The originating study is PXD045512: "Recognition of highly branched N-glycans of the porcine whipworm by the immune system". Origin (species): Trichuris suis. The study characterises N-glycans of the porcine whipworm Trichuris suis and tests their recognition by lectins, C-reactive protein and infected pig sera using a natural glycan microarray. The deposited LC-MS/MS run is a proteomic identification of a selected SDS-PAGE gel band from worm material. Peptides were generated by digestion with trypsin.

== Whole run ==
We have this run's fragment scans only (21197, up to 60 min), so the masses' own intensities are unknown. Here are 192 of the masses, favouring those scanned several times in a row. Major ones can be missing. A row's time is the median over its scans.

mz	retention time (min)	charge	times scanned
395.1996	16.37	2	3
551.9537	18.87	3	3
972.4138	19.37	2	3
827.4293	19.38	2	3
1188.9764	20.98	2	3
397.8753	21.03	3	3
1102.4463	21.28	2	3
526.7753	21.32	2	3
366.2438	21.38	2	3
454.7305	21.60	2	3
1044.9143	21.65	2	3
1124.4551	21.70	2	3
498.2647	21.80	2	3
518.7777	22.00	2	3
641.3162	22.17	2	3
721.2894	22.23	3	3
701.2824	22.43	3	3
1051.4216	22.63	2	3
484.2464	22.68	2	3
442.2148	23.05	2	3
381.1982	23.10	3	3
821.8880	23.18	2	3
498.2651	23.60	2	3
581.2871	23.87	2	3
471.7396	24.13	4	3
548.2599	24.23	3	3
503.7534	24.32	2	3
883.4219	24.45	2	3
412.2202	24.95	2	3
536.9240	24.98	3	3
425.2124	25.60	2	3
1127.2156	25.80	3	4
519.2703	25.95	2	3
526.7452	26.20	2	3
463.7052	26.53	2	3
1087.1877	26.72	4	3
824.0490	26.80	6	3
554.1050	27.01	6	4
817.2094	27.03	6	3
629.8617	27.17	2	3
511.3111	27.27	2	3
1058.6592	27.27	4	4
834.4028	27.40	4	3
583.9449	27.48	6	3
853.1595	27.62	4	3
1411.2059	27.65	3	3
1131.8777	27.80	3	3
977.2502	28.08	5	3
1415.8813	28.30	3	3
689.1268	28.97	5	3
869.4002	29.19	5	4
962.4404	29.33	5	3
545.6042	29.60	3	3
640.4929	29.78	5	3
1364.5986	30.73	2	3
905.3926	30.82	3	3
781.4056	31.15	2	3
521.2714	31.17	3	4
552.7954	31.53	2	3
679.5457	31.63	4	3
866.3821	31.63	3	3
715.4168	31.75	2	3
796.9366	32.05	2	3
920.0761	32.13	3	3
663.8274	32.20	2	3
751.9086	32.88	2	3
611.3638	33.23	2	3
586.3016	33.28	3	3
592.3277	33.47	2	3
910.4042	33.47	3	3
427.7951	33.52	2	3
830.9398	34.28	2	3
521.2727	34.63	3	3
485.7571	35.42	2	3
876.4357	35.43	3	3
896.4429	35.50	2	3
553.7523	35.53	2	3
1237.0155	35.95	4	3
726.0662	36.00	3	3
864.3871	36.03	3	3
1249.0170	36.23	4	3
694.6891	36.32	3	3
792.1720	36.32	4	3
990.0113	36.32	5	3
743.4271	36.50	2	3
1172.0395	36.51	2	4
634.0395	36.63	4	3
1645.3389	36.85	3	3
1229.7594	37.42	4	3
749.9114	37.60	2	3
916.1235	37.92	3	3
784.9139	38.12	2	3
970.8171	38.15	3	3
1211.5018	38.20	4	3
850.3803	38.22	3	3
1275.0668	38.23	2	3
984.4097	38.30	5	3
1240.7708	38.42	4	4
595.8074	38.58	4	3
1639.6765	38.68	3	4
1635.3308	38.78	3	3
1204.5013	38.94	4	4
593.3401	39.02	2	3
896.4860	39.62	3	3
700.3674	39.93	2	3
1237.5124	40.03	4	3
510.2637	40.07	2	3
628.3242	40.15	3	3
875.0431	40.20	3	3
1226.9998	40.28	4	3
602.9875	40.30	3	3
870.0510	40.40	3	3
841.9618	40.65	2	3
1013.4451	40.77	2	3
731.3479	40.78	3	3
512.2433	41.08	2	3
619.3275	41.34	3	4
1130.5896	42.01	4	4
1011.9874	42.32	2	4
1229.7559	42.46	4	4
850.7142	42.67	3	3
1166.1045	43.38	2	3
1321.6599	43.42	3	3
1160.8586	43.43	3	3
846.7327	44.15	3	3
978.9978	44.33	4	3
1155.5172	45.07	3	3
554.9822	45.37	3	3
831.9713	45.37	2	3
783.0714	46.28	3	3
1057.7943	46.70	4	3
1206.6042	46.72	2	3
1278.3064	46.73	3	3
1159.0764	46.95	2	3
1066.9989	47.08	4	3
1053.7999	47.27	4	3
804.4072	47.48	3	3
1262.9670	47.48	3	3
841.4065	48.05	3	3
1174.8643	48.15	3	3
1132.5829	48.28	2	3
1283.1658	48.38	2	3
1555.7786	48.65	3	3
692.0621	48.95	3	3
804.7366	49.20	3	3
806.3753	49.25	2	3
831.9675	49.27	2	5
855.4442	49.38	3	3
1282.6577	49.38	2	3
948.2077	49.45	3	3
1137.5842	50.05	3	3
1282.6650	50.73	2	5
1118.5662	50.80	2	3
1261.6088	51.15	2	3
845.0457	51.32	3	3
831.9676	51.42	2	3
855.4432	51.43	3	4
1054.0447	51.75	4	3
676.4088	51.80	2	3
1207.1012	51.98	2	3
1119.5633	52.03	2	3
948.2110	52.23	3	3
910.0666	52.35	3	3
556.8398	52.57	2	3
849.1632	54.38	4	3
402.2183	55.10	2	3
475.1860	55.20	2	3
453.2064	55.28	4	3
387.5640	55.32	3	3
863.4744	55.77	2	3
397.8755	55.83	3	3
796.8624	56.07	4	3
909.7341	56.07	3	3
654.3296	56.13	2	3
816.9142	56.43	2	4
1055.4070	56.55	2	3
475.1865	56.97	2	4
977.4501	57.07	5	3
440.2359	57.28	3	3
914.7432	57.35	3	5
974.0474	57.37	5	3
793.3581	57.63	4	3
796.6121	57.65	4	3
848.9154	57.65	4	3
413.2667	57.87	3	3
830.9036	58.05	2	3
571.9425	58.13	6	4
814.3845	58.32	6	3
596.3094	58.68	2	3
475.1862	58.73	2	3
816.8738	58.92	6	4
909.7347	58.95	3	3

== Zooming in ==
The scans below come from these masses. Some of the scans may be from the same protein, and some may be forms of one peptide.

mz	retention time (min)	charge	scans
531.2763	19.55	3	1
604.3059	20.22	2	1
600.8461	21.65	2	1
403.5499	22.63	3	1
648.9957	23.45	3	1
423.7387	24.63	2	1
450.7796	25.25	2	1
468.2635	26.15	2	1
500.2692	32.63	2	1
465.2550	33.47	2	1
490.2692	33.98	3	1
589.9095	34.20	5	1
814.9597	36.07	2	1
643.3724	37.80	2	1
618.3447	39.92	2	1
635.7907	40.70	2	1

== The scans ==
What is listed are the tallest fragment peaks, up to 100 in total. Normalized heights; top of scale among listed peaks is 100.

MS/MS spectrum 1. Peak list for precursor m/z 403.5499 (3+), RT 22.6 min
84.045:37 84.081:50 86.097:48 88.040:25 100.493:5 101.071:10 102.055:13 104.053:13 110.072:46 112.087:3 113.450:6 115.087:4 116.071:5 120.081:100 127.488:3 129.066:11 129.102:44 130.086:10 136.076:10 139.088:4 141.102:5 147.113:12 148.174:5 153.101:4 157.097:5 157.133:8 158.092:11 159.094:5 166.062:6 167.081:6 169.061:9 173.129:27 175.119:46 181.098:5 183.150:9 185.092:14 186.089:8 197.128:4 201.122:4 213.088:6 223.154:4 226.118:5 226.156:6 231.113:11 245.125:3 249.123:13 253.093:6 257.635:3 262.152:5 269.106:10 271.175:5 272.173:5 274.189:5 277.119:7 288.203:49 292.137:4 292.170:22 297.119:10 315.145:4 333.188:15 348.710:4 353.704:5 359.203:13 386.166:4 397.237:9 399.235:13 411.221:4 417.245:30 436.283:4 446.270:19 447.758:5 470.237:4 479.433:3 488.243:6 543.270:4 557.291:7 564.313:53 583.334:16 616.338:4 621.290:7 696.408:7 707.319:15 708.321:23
Peak annotations:
| m/z | ion |
|---|---|
| 175.119 | y1 |
| 262.152 | y2 |
| 333.188 | y3 |
| 446.270 | y4 |
| 583.334 | y5 |
| 292.170 | y5²⁺ |
| 696.408 | y6 |
| 348.710 | y6²⁺ |
| 397.237 | y7²⁺ |
| 447.758 | y8²⁺ |
| 158.092 | y1-NH3 |
| 245.125 | y2-NH3 |
| 169.061 | b2-H2O |
| 297.119 | b3-H2O |
| 102.055 | a1 |
| 84.045 | imm. E-H2O |
| 86.097 | imm. L/I |
| 101.071 | imm. Q |
| 110.072 | imm. H |
| 112.087 | imm. R-NH3 |
Best match: EGQTPLHIASR
Confidence: 99%
Runners-up: -

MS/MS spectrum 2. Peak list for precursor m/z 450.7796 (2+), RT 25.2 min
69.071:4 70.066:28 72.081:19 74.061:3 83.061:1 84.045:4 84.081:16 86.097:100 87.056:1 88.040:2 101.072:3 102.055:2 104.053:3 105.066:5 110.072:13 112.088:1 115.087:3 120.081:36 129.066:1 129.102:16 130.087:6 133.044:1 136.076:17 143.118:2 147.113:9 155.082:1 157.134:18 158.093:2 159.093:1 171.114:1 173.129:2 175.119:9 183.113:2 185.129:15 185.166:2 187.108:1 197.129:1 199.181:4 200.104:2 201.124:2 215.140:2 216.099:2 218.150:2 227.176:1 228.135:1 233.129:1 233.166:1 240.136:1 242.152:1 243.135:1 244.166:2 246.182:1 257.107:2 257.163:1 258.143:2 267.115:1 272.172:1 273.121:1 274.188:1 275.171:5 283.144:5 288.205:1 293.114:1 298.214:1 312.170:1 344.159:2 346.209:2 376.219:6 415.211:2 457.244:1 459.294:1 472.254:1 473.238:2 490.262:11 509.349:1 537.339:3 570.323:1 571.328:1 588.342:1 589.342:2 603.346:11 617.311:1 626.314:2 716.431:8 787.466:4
Peak annotations:
| m/z | ion |
|---|---|
| 147.113 | y1 |
| 218.150 | y2 |
| 275.171 | y3 |
| 376.219 | y4 |
| 490.262 | y5 |
| 603.346 | y6 |
| 716.431 | y7 |
| 787.466 | y8 |
| 185.129 | b2 |
| 298.214 | b3 |
| 129.102 | y1-H2O |
| 130.087 | y1-NH3 |
| 201.124 | y2-NH3 |
| 257.163 | y3-H2O |
| 258.143 | y3-NH3 |
| 472.254 | y5-H2O |
| 473.238 | y5-NH3 |
| 157.134 | a2 |
| 101.072 | int GA-CO |
| 129.066 | int GA |
| 199.181 | int II-CO |
| 216.099 | int NT |
| 227.176 | int II |
| 228.135 | int IN |
| 273.121 | int NTG |
| 344.159 | int NTGA |
| 74.061 | imm. T |
| 84.081 | imm. K-NH3 |
| 86.097 | imm. L/I |
| 87.056 | imm. N |
Best match: IAIINTGAK
Confidence: 99%
Runners-up: -

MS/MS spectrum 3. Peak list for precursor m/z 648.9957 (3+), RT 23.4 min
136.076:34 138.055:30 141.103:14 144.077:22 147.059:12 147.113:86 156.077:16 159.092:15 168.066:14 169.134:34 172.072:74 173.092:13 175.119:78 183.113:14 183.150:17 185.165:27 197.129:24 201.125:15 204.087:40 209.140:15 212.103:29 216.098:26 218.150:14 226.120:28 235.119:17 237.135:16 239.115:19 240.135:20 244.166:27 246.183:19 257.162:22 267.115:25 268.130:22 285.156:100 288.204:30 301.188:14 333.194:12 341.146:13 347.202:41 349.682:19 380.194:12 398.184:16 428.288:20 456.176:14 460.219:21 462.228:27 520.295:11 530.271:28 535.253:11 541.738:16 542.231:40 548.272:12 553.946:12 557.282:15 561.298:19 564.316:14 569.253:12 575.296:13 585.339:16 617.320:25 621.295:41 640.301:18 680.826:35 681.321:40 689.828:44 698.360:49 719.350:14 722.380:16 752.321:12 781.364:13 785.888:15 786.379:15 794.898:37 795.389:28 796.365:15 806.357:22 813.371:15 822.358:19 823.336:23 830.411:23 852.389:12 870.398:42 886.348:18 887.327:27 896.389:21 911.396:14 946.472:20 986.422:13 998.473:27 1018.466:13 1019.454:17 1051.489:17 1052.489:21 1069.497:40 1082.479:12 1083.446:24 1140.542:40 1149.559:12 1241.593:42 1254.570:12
Peak annotations:
| m/z | ion |
|---|---|
| 175.119 | y1 |
| 347.202 | y3 |
| 462.228 | y4 |
| 561.298 | y5 |
| 698.360 | y6 |
| 349.682 | y6²⁺ |
| 813.371 | y7 |
| 870.398 | y8 |
| 998.473 | y9 |
| 1069.497 | y10 |
| 535.253 | y10²⁺ |
| 1140.542 | y11 |
| 1241.593 | y12 |
| 621.295 | y12²⁺ |
| 689.828 | y13²⁺ |
| 794.898 | y15²⁺ |
| 830.411 | y16²⁺ |
| 553.946 | y16³⁺ |
| 172.072 | b2 |
| 285.156 | b3 |
| 681.321 | y6-NH3 |
| 795.389 | y7-H2O |
| 796.365 | y7-NH3 |
| 398.184 | y7-H2O²⁺ |
| 852.389 | y8-H2O |
| 1051.489 | y10-H2O |
| 1052.489 | y10-NH3 |
| 680.826 | y13-H2O²⁺ |
| 785.888 | y15-H2O²⁺ |
| 786.379 | y15-NH3²⁺ |
| 268.130 | b3-NH3 |
| 144.077 | a2 |
| 257.162 | a3 |
| 173.092 | int TA |
| 209.140 | int HV-CO |
| 237.135 | int HV |
| 239.115 | int HT |
Best match: NGLAPLHTAAQGDHVDTAR via the M+1 peak
Confidence: 99%
Runners-up: -

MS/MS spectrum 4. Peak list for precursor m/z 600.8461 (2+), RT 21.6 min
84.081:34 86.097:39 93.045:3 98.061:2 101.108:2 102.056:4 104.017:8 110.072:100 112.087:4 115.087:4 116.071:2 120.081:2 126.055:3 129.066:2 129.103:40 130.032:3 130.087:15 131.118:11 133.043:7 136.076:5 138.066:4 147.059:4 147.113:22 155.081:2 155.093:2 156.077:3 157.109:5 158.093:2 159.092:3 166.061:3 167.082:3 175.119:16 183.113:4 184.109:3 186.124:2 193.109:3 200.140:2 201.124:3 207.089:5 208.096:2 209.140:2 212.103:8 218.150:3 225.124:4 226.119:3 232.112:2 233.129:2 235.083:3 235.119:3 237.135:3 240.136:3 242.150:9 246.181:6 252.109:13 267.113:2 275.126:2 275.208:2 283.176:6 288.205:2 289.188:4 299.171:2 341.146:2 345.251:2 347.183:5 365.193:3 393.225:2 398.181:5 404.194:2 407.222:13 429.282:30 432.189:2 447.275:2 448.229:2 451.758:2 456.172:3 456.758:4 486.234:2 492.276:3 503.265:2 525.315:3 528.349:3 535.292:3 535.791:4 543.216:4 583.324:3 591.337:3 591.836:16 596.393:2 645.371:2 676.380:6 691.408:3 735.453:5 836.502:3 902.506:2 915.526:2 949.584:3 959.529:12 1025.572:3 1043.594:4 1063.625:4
Peak annotations:
| m/z | ion |
|---|---|
| 147.113 | y1 |
| 218.150 | y2 |
| 289.188 | y3 |
| 525.315 | y5 |
| 735.453 | y7 |
| 836.502 | y8 |
| 949.584 | y9 |
| 1063.625 | y10 |
| 252.109 | b2 |
| 365.193 | b3 |
| 676.380 | b6 |
| 407.222 | b7²⁺ |
| 456.758 | b8²⁺ |
| 492.276 | b9²⁺ |
| 129.103 | y1-H2O |
| 130.087 | y1-NH3 |
| 200.140 | y2-H2O |
| 201.124 | y2-NH3 |
| 235.083 | b2-NH3 |
| 347.183 | b3-H2O |
| 448.229 | b4-H2O |
| 591.836 | precursor-H2O²⁺ |
| 209.140 | int HV-CO |
| 237.135 | int HV |
| 242.150 | int VAA |
| 447.275 | int PLHV |
| 84.081 | imm. K-NH3 |
| 86.097 | imm. L/I |
| 101.108 | imm. K |
| 110.072 | imm. H |
Best match: HNITPLHVAAK
Confidence: 99%
Runners-up: -

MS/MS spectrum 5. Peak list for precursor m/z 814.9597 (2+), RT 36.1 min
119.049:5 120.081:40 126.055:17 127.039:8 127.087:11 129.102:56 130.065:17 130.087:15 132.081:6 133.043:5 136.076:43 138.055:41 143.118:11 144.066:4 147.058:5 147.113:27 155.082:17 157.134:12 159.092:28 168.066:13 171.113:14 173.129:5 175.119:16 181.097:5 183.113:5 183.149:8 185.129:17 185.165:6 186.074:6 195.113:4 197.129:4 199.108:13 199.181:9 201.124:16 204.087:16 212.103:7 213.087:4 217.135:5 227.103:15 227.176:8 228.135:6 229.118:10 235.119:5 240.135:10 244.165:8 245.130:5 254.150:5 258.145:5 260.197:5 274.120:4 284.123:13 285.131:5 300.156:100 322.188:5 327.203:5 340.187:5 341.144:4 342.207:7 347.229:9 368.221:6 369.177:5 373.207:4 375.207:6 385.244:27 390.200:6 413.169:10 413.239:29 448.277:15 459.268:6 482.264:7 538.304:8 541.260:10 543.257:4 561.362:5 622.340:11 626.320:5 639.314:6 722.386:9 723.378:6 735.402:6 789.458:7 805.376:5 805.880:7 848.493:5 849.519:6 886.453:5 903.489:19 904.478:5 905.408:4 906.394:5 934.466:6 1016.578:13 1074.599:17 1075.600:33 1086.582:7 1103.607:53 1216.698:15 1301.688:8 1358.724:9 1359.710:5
Peak annotations:
| m/z | ion |
|---|---|
| 147.113 | y1 |
| 260.197 | y2 |
| 347.229 | y3 |
| 448.277 | y4 |
| 561.362 | y5 |
| 903.489 | y8 |
| 1016.578 | y9 |
| 1103.607 | y10 |
| 1216.698 | y11 |
| 185.129 | b2 |
| 300.156 | b3 |
| 413.239 | b4 |
| 129.102 | y1-H2O |
| 130.087 | y1-NH3 |
| 1086.582 | y10-NH3 |
| 157.134 | a2 |
| 385.244 | a4 |
Best match: IADLISLNNNLTSIK
Confidence: 90%
Runners-up: -

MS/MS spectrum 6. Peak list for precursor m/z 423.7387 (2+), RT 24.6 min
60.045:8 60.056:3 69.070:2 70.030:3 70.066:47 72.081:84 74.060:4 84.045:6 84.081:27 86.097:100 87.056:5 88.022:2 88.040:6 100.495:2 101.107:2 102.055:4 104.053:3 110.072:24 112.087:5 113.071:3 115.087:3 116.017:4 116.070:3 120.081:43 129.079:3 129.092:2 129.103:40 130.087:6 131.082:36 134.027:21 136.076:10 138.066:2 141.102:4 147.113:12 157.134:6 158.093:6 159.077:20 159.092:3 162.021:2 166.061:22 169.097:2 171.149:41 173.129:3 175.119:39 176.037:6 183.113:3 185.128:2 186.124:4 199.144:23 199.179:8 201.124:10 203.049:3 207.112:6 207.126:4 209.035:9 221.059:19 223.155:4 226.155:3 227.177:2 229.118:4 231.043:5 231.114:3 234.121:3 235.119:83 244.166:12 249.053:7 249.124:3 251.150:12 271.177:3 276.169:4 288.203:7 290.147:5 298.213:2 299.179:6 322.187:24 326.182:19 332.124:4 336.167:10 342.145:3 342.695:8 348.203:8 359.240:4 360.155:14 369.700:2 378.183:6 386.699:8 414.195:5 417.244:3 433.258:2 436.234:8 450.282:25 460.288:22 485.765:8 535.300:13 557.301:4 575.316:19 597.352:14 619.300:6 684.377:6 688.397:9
Peak annotations:
| m/z | ion |
|---|---|
| 175.119 | y1 |
| 288.203 | y2 |
| 359.240 | y3 |
| 460.288 | y4 |
| 575.316 | y5 |
| 688.397 | y6 |
| 159.077 | b2 |
| 158.093 | y1-NH3 |
| 271.177 | y2-NH3 |
| 557.301 | y5-H2O |
| 60.045 | a1 |
| 131.082 | a2 |
| 244.166 | a3 |
| 74.060 | imm. T |
| 86.097 | imm. L/I |
| 88.040 | imm. D |
| 112.087 | imm. R-NH3 |
Best match: SALDTAIR
Confidence: 99%
Runners-up: -

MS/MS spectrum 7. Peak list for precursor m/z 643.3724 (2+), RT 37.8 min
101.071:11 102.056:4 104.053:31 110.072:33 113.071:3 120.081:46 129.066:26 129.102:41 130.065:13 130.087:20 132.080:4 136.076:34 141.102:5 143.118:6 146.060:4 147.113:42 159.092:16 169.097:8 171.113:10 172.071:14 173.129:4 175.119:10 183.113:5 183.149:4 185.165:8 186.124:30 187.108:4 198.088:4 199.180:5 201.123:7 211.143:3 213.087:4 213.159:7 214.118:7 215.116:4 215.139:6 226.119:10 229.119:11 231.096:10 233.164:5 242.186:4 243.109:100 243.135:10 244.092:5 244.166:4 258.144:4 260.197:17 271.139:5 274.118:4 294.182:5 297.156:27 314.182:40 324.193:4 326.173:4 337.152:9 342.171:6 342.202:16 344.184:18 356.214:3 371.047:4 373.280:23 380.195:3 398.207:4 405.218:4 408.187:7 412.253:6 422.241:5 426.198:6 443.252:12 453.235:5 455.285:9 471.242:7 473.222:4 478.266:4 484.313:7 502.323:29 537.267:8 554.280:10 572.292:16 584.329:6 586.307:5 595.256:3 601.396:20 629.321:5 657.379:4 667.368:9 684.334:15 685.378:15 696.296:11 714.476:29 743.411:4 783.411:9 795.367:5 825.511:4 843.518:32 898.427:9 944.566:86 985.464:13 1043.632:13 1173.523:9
Peak annotations:
| m/z | ion |
|---|---|
| 147.113 | y1 |
| 260.197 | y2 |
| 373.280 | y3 |
| 502.323 | y4 |
| 601.396 | y5 |
| 714.476 | y6 |
| 843.518 | y7 |
| 944.566 | y8 |
| 1043.632 | y9 |
| 129.066 | b2 |
| 243.109 | b3 |
| 129.102 | y1-H2O |
| 130.087 | y1-NH3 |
| 242.186 | y2-H2O |
| 484.313 | y4-H2O |
| 825.511 | y7-H2O |
| 426.198 | b5-NH3 |
| 101.071 | a2 |
| 215.116 | a3 |
| 271.139 | int GNV |
| 324.193 | int ELV-H2O |
| 326.173 | int TEL-H2O |
| 342.202 | int ELV |
| 344.184 | int TEL |
| 443.252 | int VTEL |
| 455.285 | int LVEL |
| 471.242 | int ELVE |
| 102.056 | imm. E |
Best match: AGNVTELVELLK
Confidence: 99%
Runners-up: -
Probably mixed in: LGMSDVFDQFK (2+), giving b2 171.113, y2 294.182, y3 422.241, y4 537.267, y5 684.334, y7 898.427, y8 985.464, y10 1173.523

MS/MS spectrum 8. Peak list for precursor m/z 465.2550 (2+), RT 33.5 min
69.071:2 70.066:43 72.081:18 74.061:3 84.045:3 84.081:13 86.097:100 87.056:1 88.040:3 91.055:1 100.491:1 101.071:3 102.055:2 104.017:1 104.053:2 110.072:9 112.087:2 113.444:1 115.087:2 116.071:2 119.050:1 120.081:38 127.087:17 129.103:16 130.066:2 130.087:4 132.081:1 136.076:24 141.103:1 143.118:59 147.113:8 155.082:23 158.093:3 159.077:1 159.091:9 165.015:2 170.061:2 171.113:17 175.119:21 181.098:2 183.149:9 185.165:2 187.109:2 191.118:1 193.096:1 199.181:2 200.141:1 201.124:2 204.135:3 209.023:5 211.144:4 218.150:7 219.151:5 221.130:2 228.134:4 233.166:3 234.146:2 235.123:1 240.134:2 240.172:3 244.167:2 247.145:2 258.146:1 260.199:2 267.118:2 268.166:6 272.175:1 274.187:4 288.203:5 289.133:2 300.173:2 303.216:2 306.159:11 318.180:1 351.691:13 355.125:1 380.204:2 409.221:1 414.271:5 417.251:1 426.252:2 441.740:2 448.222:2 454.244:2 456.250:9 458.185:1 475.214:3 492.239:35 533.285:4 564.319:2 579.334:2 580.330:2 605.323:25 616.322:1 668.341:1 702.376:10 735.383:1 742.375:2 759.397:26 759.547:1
Peak annotations:
| m/z | ion |
|---|---|
| 175.119 | y1 |
| 306.159 | y2 |
| 492.239 | y3 |
| 605.323 | y4 |
| 702.376 | y5 |
| 351.691 | y5²⁺ |
| 759.397 | y6 |
| 380.204 | y6²⁺ |
| 171.113 | b2 |
| 228.134 | b3 |
| 158.093 | y1-NH3 |
| 289.133 | y2-NH3 |
| 475.214 | y3-NH3 |
| 742.375 | y6-NH3 |
| 143.118 | a2 |
| 200.141 | a3 |
| 456.250 | precursor-H2O²⁺ |
| 127.087 | int GP-CO |
| 155.082 | int GP |
| 183.149 | int PL-CO |
| 211.144 | int PL |
| 268.166 | int LGP |
| 272.175 | int LW-CO |
| 300.173 | int LW |
| 454.244 | int GPLW |
| 70.066 | imm. P |
| 86.097 | imm. L/I |
| 104.053 | imm. M |
| 112.087 | imm. R-NH3 |
| 159.091 | imm. W |
Best match: GLGPLWMR
Confidence: 99%
Runners-up: -

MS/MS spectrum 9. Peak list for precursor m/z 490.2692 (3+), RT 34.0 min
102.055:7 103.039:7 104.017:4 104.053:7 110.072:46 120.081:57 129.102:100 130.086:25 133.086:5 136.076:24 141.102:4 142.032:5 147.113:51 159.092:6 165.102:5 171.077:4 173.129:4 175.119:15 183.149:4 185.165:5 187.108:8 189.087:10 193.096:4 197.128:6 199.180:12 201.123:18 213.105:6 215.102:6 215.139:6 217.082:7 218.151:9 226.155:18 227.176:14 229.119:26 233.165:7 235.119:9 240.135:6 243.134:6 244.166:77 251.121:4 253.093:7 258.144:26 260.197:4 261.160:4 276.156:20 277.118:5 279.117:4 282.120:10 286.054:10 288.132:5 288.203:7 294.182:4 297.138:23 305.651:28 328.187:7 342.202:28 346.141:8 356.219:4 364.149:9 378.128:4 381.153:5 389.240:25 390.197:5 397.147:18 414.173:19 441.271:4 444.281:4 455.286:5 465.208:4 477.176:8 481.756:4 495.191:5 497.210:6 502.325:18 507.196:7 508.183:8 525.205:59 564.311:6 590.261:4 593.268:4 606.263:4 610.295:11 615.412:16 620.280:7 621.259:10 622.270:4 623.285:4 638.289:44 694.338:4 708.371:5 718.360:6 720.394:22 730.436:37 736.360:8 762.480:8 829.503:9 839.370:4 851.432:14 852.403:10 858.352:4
Peak annotations:
| m/z | ion |
|---|---|
| 147.113 | y1 |
| 276.156 | y2 |
| 389.240 | y3 |
| 502.325 | y4 |
| 615.412 | y5 |
| 730.436 | y6 |
| 829.503 | y7 |
| 282.120 | b3 |
| 397.147 | b4 |
| 525.205 | b5 |
| 638.289 | b6 |
| 129.102 | y1-H2O |
| 130.086 | y1-NH3 |
| 258.144 | y2-H2O |
| 507.196 | b5-H2O |
| 508.183 | b5-NH3 |
| 620.280 | b6-H2O |
| 621.259 | b6-NH3 |
| 497.210 | a5 |
| 610.295 | a6 |
| 328.187 | int IVD |
| 342.202 | int DLL |
| 356.219 | int LLE |
| 381.153 | int HDQ |
| 441.271 | int IVDL |
| 455.286 | int DLLL |
| 102.055 | imm. E |
| 110.072 | imm. H |
Best match: SGHDQIVDLLLEK via the M+2 peak
Confidence: 99%
Runners-up: -

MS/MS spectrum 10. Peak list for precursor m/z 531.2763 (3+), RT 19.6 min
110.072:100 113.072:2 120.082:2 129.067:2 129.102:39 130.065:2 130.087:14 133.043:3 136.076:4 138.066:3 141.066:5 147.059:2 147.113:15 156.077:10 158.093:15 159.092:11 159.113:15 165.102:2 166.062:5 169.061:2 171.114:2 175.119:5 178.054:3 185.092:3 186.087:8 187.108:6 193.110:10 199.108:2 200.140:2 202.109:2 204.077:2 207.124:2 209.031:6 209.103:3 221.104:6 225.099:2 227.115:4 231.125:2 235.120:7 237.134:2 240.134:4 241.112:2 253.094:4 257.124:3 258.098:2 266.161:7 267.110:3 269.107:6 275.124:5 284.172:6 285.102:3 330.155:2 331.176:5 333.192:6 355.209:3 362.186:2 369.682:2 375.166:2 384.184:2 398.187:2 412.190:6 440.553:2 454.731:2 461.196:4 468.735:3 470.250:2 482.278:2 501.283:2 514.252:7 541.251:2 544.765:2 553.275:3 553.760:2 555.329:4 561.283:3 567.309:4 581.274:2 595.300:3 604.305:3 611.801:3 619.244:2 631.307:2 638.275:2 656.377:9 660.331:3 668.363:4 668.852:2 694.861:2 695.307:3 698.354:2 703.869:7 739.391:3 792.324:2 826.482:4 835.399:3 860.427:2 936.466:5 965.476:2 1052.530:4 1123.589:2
Peak annotations:
| m/z | ion |
|---|---|
| 147.113 | y1 |
| 284.172 | y2 |
| 355.209 | y3 |
| 555.329 | y5 |
| 656.377 | y6 |
| 826.482 | y8 |
| 482.278 | y9²⁺ |
| 604.305 | y11²⁺ |
| 668.363 | y12²⁺ |
| 703.869 | y13²⁺ |
| 739.391 | y14²⁺ |
| 186.087 | b2 |
| 257.124 | b3 |
| 193.110 | b4²⁺ |
| 514.252 | b5 |
| 412.190 | b8²⁺ |
| 936.466 | b9 |
| 468.735 | b9²⁺ |
| 129.102 | y1-H2O |
| 130.087 | y1-NH3 |
| 266.161 | y2-H2O |
| 595.300 | y11-H2O²⁺ |
| 694.861 | y13-H2O²⁺ |
| 169.061 | b2-NH3 |
| 375.166 | b7-NH3²⁺ |
| 553.760 | b11-H2O²⁺ |
| 158.093 | a2 |
| 171.114 | int GI |
| 200.140 | int AK |
| 209.103 | int AH |
| 225.099 | int DH-CO |
| 253.094 | int DH |
| 110.072 | imm. H |
Best match: NAAKEDHGITSIAHK
Confidence: 99%
Runners-up: -

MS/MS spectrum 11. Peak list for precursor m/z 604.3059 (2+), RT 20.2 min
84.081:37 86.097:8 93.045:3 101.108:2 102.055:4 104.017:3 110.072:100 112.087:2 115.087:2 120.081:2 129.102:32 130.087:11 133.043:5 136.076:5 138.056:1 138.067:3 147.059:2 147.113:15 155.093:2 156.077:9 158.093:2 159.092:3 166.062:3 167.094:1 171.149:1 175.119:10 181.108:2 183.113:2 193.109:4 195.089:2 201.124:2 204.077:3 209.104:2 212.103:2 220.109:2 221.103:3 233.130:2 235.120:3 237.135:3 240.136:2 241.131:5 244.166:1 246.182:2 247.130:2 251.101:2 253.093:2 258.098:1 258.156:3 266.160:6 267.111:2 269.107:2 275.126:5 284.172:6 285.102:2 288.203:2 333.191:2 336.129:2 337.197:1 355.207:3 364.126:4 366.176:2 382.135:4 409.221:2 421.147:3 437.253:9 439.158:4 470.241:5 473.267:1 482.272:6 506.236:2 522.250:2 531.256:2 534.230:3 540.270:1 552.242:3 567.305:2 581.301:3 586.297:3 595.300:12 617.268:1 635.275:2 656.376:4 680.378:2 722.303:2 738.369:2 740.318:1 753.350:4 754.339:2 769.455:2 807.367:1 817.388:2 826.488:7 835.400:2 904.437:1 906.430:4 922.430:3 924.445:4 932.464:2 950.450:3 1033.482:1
Relative to scan 10, this peptide measures about 384.21 Da lighter. Shared peaks include scan 10's y1, y2, y3, y6, y8 and y9²⁺. Shifted by that mass: scan 10's b9 to 552.242 (b5 here).
Peak annotations:
| m/z | ion |
|---|---|
| 147.113 | y1 |
| 284.172 | y2 |
| 355.207 | y3 |
| 656.376 | y6 |
| 769.455 | y7 |
| 826.488 | y8 |
| 482.272 | y9²⁺ |
| 382.135 | b3 |
| 439.158 | b4 |
| 552.242 | b5 |
| 740.318 | b7 |
| 924.445 | b9 |
| 531.256 | b10²⁺ |
| 129.102 | y1-H2O |
| 130.087 | y1-NH3 |
| 266.160 | y2-H2O |
| 337.197 | y3-H2O |
| 473.267 | y9-H2O²⁺ |
| 364.126 | b3-H2O |
| 421.147 | b4-H2O |
| 534.230 | b5-H2O |
| 635.275 | b6-H2O |
| 722.303 | b7-H2O |
| 835.400 | b8-H2O |
| 906.430 | b9-H2O |
| 522.250 | b10-H2O²⁺ |
| 102.055 | a1 |
| 595.300 | precursor-H2O²⁺ |
| 167.094 | int HG-CO |
| 181.108 | int AH-CO |
| 183.113 | int SI-H2O |
| 195.089 | int HG |
| 201.124 | int SI |
| 209.104 | int AH |
| 253.093 | int DH |
| 409.221 | int HGIT |
| 84.081 | imm. K-NH3 |
| 86.097 | imm. L/I |
| 101.108 | imm. K |
| 110.072 | imm. H |
Best match: EDHGITSIAHK
Confidence: 99%
Runners-up: -

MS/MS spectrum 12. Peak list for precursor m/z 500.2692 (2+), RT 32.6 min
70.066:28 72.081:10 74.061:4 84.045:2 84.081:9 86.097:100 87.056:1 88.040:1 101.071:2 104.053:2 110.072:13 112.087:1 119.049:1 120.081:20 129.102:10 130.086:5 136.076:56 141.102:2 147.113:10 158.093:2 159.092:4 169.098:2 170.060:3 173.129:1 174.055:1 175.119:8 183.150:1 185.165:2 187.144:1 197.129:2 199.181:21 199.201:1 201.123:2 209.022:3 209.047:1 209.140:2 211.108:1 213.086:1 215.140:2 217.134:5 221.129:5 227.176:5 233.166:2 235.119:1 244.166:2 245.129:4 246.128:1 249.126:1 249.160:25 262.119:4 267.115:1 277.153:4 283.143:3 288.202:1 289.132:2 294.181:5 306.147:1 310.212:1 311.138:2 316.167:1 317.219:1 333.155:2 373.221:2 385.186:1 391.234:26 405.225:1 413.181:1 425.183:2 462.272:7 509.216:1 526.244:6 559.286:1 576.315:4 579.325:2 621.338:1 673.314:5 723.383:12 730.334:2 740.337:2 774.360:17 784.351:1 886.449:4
Peak annotations:
| m/z | ion |
|---|---|
| 147.113 | y1 |
| 294.181 | y2 |
| 391.234 | y3 |
| 462.272 | y4 |
| 576.315 | y5 |
| 723.383 | y6 |
| 886.449 | y7 |
| 277.153 | b2 |
| 129.102 | y1-H2O |
| 130.086 | y1-NH3 |
| 373.221 | y3-H2O |
| 559.286 | y5-NH3 |
| 249.160 | a2 |
| 141.102 | int AP-CO |
| 169.098 | int AP |
| 217.134 | int PF-CO |
| 245.129 | int PF |
| 262.119 | int FN |
| 283.143 | int YF-CO |
| 311.138 | int YF |
| 316.167 | int APF |
| 333.155 | int FNA |
| 425.183 | int YFN |
| 70.066 | imm. P |
| 84.081 | imm. K-NH3 |
| 86.097 | imm. L/I |
| 87.056 | imm. N |
| 120.081 | imm. F |
| 136.076 | imm. Y |
Best match: LYFNAPFK
Confidence: 99%
Runners-up: -

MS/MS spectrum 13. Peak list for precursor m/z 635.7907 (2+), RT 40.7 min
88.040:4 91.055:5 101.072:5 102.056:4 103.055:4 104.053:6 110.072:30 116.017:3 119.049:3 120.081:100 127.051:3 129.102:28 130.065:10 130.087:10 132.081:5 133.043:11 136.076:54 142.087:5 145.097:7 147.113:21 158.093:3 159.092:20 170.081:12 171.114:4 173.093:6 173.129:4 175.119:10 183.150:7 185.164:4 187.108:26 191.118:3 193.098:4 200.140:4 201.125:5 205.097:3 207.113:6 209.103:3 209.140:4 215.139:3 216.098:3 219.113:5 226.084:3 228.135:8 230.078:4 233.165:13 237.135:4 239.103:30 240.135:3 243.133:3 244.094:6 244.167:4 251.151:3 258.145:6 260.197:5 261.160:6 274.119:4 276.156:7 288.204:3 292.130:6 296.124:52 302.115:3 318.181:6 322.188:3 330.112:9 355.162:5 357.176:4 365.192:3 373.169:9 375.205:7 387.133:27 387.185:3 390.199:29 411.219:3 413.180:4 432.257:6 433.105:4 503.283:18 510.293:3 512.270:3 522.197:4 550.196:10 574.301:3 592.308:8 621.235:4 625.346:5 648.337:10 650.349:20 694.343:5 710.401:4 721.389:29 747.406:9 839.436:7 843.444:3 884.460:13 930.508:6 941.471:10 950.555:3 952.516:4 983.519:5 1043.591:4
Peak annotations: none
Best match: unknown

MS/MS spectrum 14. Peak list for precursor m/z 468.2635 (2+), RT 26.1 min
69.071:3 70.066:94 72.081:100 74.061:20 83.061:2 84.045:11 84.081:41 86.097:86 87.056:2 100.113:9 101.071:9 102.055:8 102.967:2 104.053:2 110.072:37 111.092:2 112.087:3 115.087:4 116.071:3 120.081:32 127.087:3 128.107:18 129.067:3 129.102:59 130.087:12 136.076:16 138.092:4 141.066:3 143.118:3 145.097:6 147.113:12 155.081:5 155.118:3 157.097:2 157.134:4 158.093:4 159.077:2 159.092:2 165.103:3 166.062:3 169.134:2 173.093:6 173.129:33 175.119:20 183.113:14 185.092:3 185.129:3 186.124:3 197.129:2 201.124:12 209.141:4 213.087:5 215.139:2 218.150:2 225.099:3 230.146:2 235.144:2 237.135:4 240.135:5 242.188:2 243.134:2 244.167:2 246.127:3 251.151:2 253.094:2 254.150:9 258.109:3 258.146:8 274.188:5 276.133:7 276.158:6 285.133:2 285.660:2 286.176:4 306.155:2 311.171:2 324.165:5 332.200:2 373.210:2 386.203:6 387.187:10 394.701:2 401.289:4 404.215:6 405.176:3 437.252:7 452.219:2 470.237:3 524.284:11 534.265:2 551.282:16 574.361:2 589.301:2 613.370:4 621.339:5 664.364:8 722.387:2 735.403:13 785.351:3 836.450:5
Peak annotations:
| m/z | ion |
|---|---|
| 147.113 | y1 |
| 276.158 | y2 |
| 404.215 | y3 |
| 551.282 | y4 |
| 664.364 | y5 |
| 735.403 | y6 |
| 836.450 | y7 |
| 201.124 | b2 |
| 129.102 | y1-H2O |
| 130.087 | y1-NH3 |
| 258.146 | y2-H2O |
| 386.203 | y3-H2O |
| 387.187 | y3-NH3 |
| 183.113 | b2-H2O |
| 254.150 | b3-H2O |
| 173.129 | a2 |
| 244.167 | a3 |
| 145.097 | int TA-CO |
| 155.081 | int TA-H2O |
| 157.134 | int AL-CO |
| 173.093 | int TA |
| 185.129 | int AL |
| 258.109 | int QE |
| 276.133 | int FQ |
| 286.176 | int TAL |
| 405.176 | int FQE |
| 72.081 | imm. V |
| 74.061 | imm. T |
| 84.045 | imm. E-H2O |
| 84.081 | imm. K-NH3 |
| 86.097 | imm. L/I |
| 101.071 | imm. Q |
| 102.055 | imm. E |
| 120.081 | imm. F |
Best match: VTALFQEK
Confidence: 99%
Runners-up: -

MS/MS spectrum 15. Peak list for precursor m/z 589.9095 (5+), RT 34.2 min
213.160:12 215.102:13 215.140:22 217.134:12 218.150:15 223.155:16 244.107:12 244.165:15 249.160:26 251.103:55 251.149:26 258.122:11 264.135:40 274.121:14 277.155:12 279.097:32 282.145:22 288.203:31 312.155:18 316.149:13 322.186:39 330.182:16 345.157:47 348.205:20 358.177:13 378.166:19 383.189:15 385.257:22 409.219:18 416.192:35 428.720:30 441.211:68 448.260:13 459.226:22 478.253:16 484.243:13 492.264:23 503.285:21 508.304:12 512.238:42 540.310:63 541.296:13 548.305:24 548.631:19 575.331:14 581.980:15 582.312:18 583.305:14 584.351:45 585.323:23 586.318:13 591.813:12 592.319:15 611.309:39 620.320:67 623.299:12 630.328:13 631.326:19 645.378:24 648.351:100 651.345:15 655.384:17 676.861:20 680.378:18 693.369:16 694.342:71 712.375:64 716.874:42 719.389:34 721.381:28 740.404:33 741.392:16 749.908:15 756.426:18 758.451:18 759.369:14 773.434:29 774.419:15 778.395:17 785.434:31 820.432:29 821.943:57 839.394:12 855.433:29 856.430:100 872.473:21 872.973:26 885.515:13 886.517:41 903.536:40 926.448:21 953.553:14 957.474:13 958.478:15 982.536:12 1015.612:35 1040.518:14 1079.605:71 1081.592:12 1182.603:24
Peak annotations:
| m/z | ion |
|---|---|
| 218.150 | y2 |
| 740.404 | y7 |
| 1040.518 | y9 |
| 1182.603 | y11 |
| 591.813 | y11²⁺ |
| 648.351 | y12²⁺ |
| 716.874 | y13²⁺ |
| 478.253 | y13³⁺ |
| 821.943 | y15²⁺ |
| 548.305 | y15³⁺ |
| 872.473 | y16²⁺ |
| 581.980 | y16³⁺ |
| 712.375 | y19³⁺ |
| 383.189 | b4 |
| 512.238 | b5 |
| 611.309 | b6 |
| 926.448 | b9 |
| 694.342 | b7-H2O |
| 484.243 | a5 |
| 586.318 | precursor-H2O⁵⁺ |
| 312.155 | int PVD |
| 316.149 | int TVD |
| 322.186 | int HIA |
| 348.205 | int PLH |
| 378.166 | int VDY |
| 582.312 | y16³⁺+i |
| 592.319 | y11²⁺+i |
| 872.973 | y16²⁺+i |
Best match: APVDEVTVDYLTPLHIAAHYGHVQTAK
Confidence: 99%
Runners-up: -

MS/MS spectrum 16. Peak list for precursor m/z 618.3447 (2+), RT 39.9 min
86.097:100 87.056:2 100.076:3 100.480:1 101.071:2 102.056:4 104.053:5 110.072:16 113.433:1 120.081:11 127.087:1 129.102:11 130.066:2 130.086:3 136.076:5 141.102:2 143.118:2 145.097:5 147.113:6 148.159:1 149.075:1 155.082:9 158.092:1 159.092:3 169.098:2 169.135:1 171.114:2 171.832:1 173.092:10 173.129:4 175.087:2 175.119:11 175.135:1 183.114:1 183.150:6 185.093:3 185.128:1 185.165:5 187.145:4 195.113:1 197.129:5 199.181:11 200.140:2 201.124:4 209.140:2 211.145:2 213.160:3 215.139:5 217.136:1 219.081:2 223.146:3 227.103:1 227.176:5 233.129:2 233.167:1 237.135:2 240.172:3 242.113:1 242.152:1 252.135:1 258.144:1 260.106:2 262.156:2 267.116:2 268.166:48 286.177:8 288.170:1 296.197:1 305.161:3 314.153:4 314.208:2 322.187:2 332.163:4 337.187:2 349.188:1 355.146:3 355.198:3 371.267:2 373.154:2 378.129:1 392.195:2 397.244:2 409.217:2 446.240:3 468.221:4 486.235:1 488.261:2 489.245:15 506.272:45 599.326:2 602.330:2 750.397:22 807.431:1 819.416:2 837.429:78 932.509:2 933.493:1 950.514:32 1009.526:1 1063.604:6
Peak annotations:
| m/z | ion |
|---|---|
| 175.119 | y1 |
| 322.187 | y2 |
| 409.217 | y3 |
| 506.272 | y4 |
| 750.397 | y6 |
| 837.429 | y7 |
| 950.514 | y8 |
| 1063.604 | y9 |
| 173.092 | b2 |
| 286.177 | b3 |
| 158.092 | y1-NH3 |
| 305.161 | y2-NH3 |
| 392.195 | y3-NH3 |
| 488.261 | y4-H2O |
| 489.245 | y4-NH3 |
| 602.330 | y5-NH3 |
| 819.416 | y7-H2O |
| 932.509 | y8-H2O |
| 933.493 | y8-NH3 |
| 155.082 | b2-H2O |
| 268.166 | b3-H2O |
| 599.326 | b6-H2O |
| 145.097 | a2 |
| 173.129 | int LS-CO |
| 183.114 | int LS-H2O |
| 183.150 | int IP-CO |
| 185.093 | int PS |
| 187.145 | int TL-CO |
| 197.129 | int TL-H2O |
| 199.181 | int LL-CO |
| 201.124 | int LS |
| 211.145 | int IP |
| 215.139 | int TL |
| 219.081 | int SM |
| 227.176 | int LL |
| 296.197 | int LLS-H2O |
| 314.153 | int LSM-H2O |
| 314.208 | int LLS |
| 332.163 | int LSM |
| 86.097 | imm. L/I |
| 104.053 | imm. M |
| 120.081 | imm. F |
Best match: ATLLSMIPSFR
Confidence: 99%
Runners-up: -

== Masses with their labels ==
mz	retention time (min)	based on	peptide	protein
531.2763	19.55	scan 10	NAAKEDHGITSIAHK	Sodium:sulfate symporter transmembrane region (A0A085MH99)
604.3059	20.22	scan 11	EDHGITSIAHK	Sodium:sulfate symporter transmembrane region (A0A085MH99)
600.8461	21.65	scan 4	HNITPLHVAAK	ZU5 domain-containing protein (A0A085NL67)
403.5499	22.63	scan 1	EGQTPLHIASR	ZU5 domain-containing protein (A0A085NL67)
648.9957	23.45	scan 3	NGLAPLHTAAQGDHVDTAR via the M+1 peak	ZU5 domain-containing protein (A0A085NL67)
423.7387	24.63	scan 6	SALDTAIR	Paramyosin (A0A085MI56)
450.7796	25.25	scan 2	IAIINTGAK	Major sperm protein (A0A085NEY0)
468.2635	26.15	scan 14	VTALFQEK	Sodium:sulfate symporter transmembrane region (A0A085MH99)
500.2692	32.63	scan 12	LYFNAPFK	Major sperm protein (A0A085NEY0)
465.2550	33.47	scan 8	GLGPLWMR	ZU5 domain-containing protein (A0A085NL67)
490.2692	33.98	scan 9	SGHDQIVDLLLEK via the M+2 peak	ZU5 domain-containing protein (A0A085NL67)
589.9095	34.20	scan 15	APVDEVTVDYLTPLHIAAHYGHVQTAK	ZU5 domain-containing protein (A0A085NL67)
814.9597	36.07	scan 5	IADLISLNNNLTSIK	Paramyosin (A0A085MI56)
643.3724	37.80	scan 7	AGNVTELVELLK	ZU5 domain-containing protein (A0A085NL67)
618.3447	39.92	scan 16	ATLLSMIPSFR	Sodium:sulfate symporter transmembrane region (A0A085MH99)
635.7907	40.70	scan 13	no label	-

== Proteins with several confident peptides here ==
- Scans 1, 3, 4, 7, 8, 9 and 15: 7 peptides of ZU5 domain-containing protein (M514_17563, A0A085NL67). These scans cover residues 248-255, 659-670, 875-885, 919-931, 941-959, 966-992 and 1106-1116 of its 8707 residues.
- Scans 2 and 12: 2 peptides of Major sperm protein (M514_19715, A0A085NEY0). These scans cover residues 17-24 and 31-39 of its 126 residues.
- Scans 5 and 6: 2 peptides of Paramyosin (M513_02159, A0A085MI56). These scans cover residues 626-633 and 649-663 of its 883 residues.
- Scans 10, 11, 14 and 16: 4 peptides of Sodium:sulfate symporter transmembrane region (M513_02699, A0A085MH99). These scans cover residues 281-295, 395-405 and 417-424 of its 714 residues.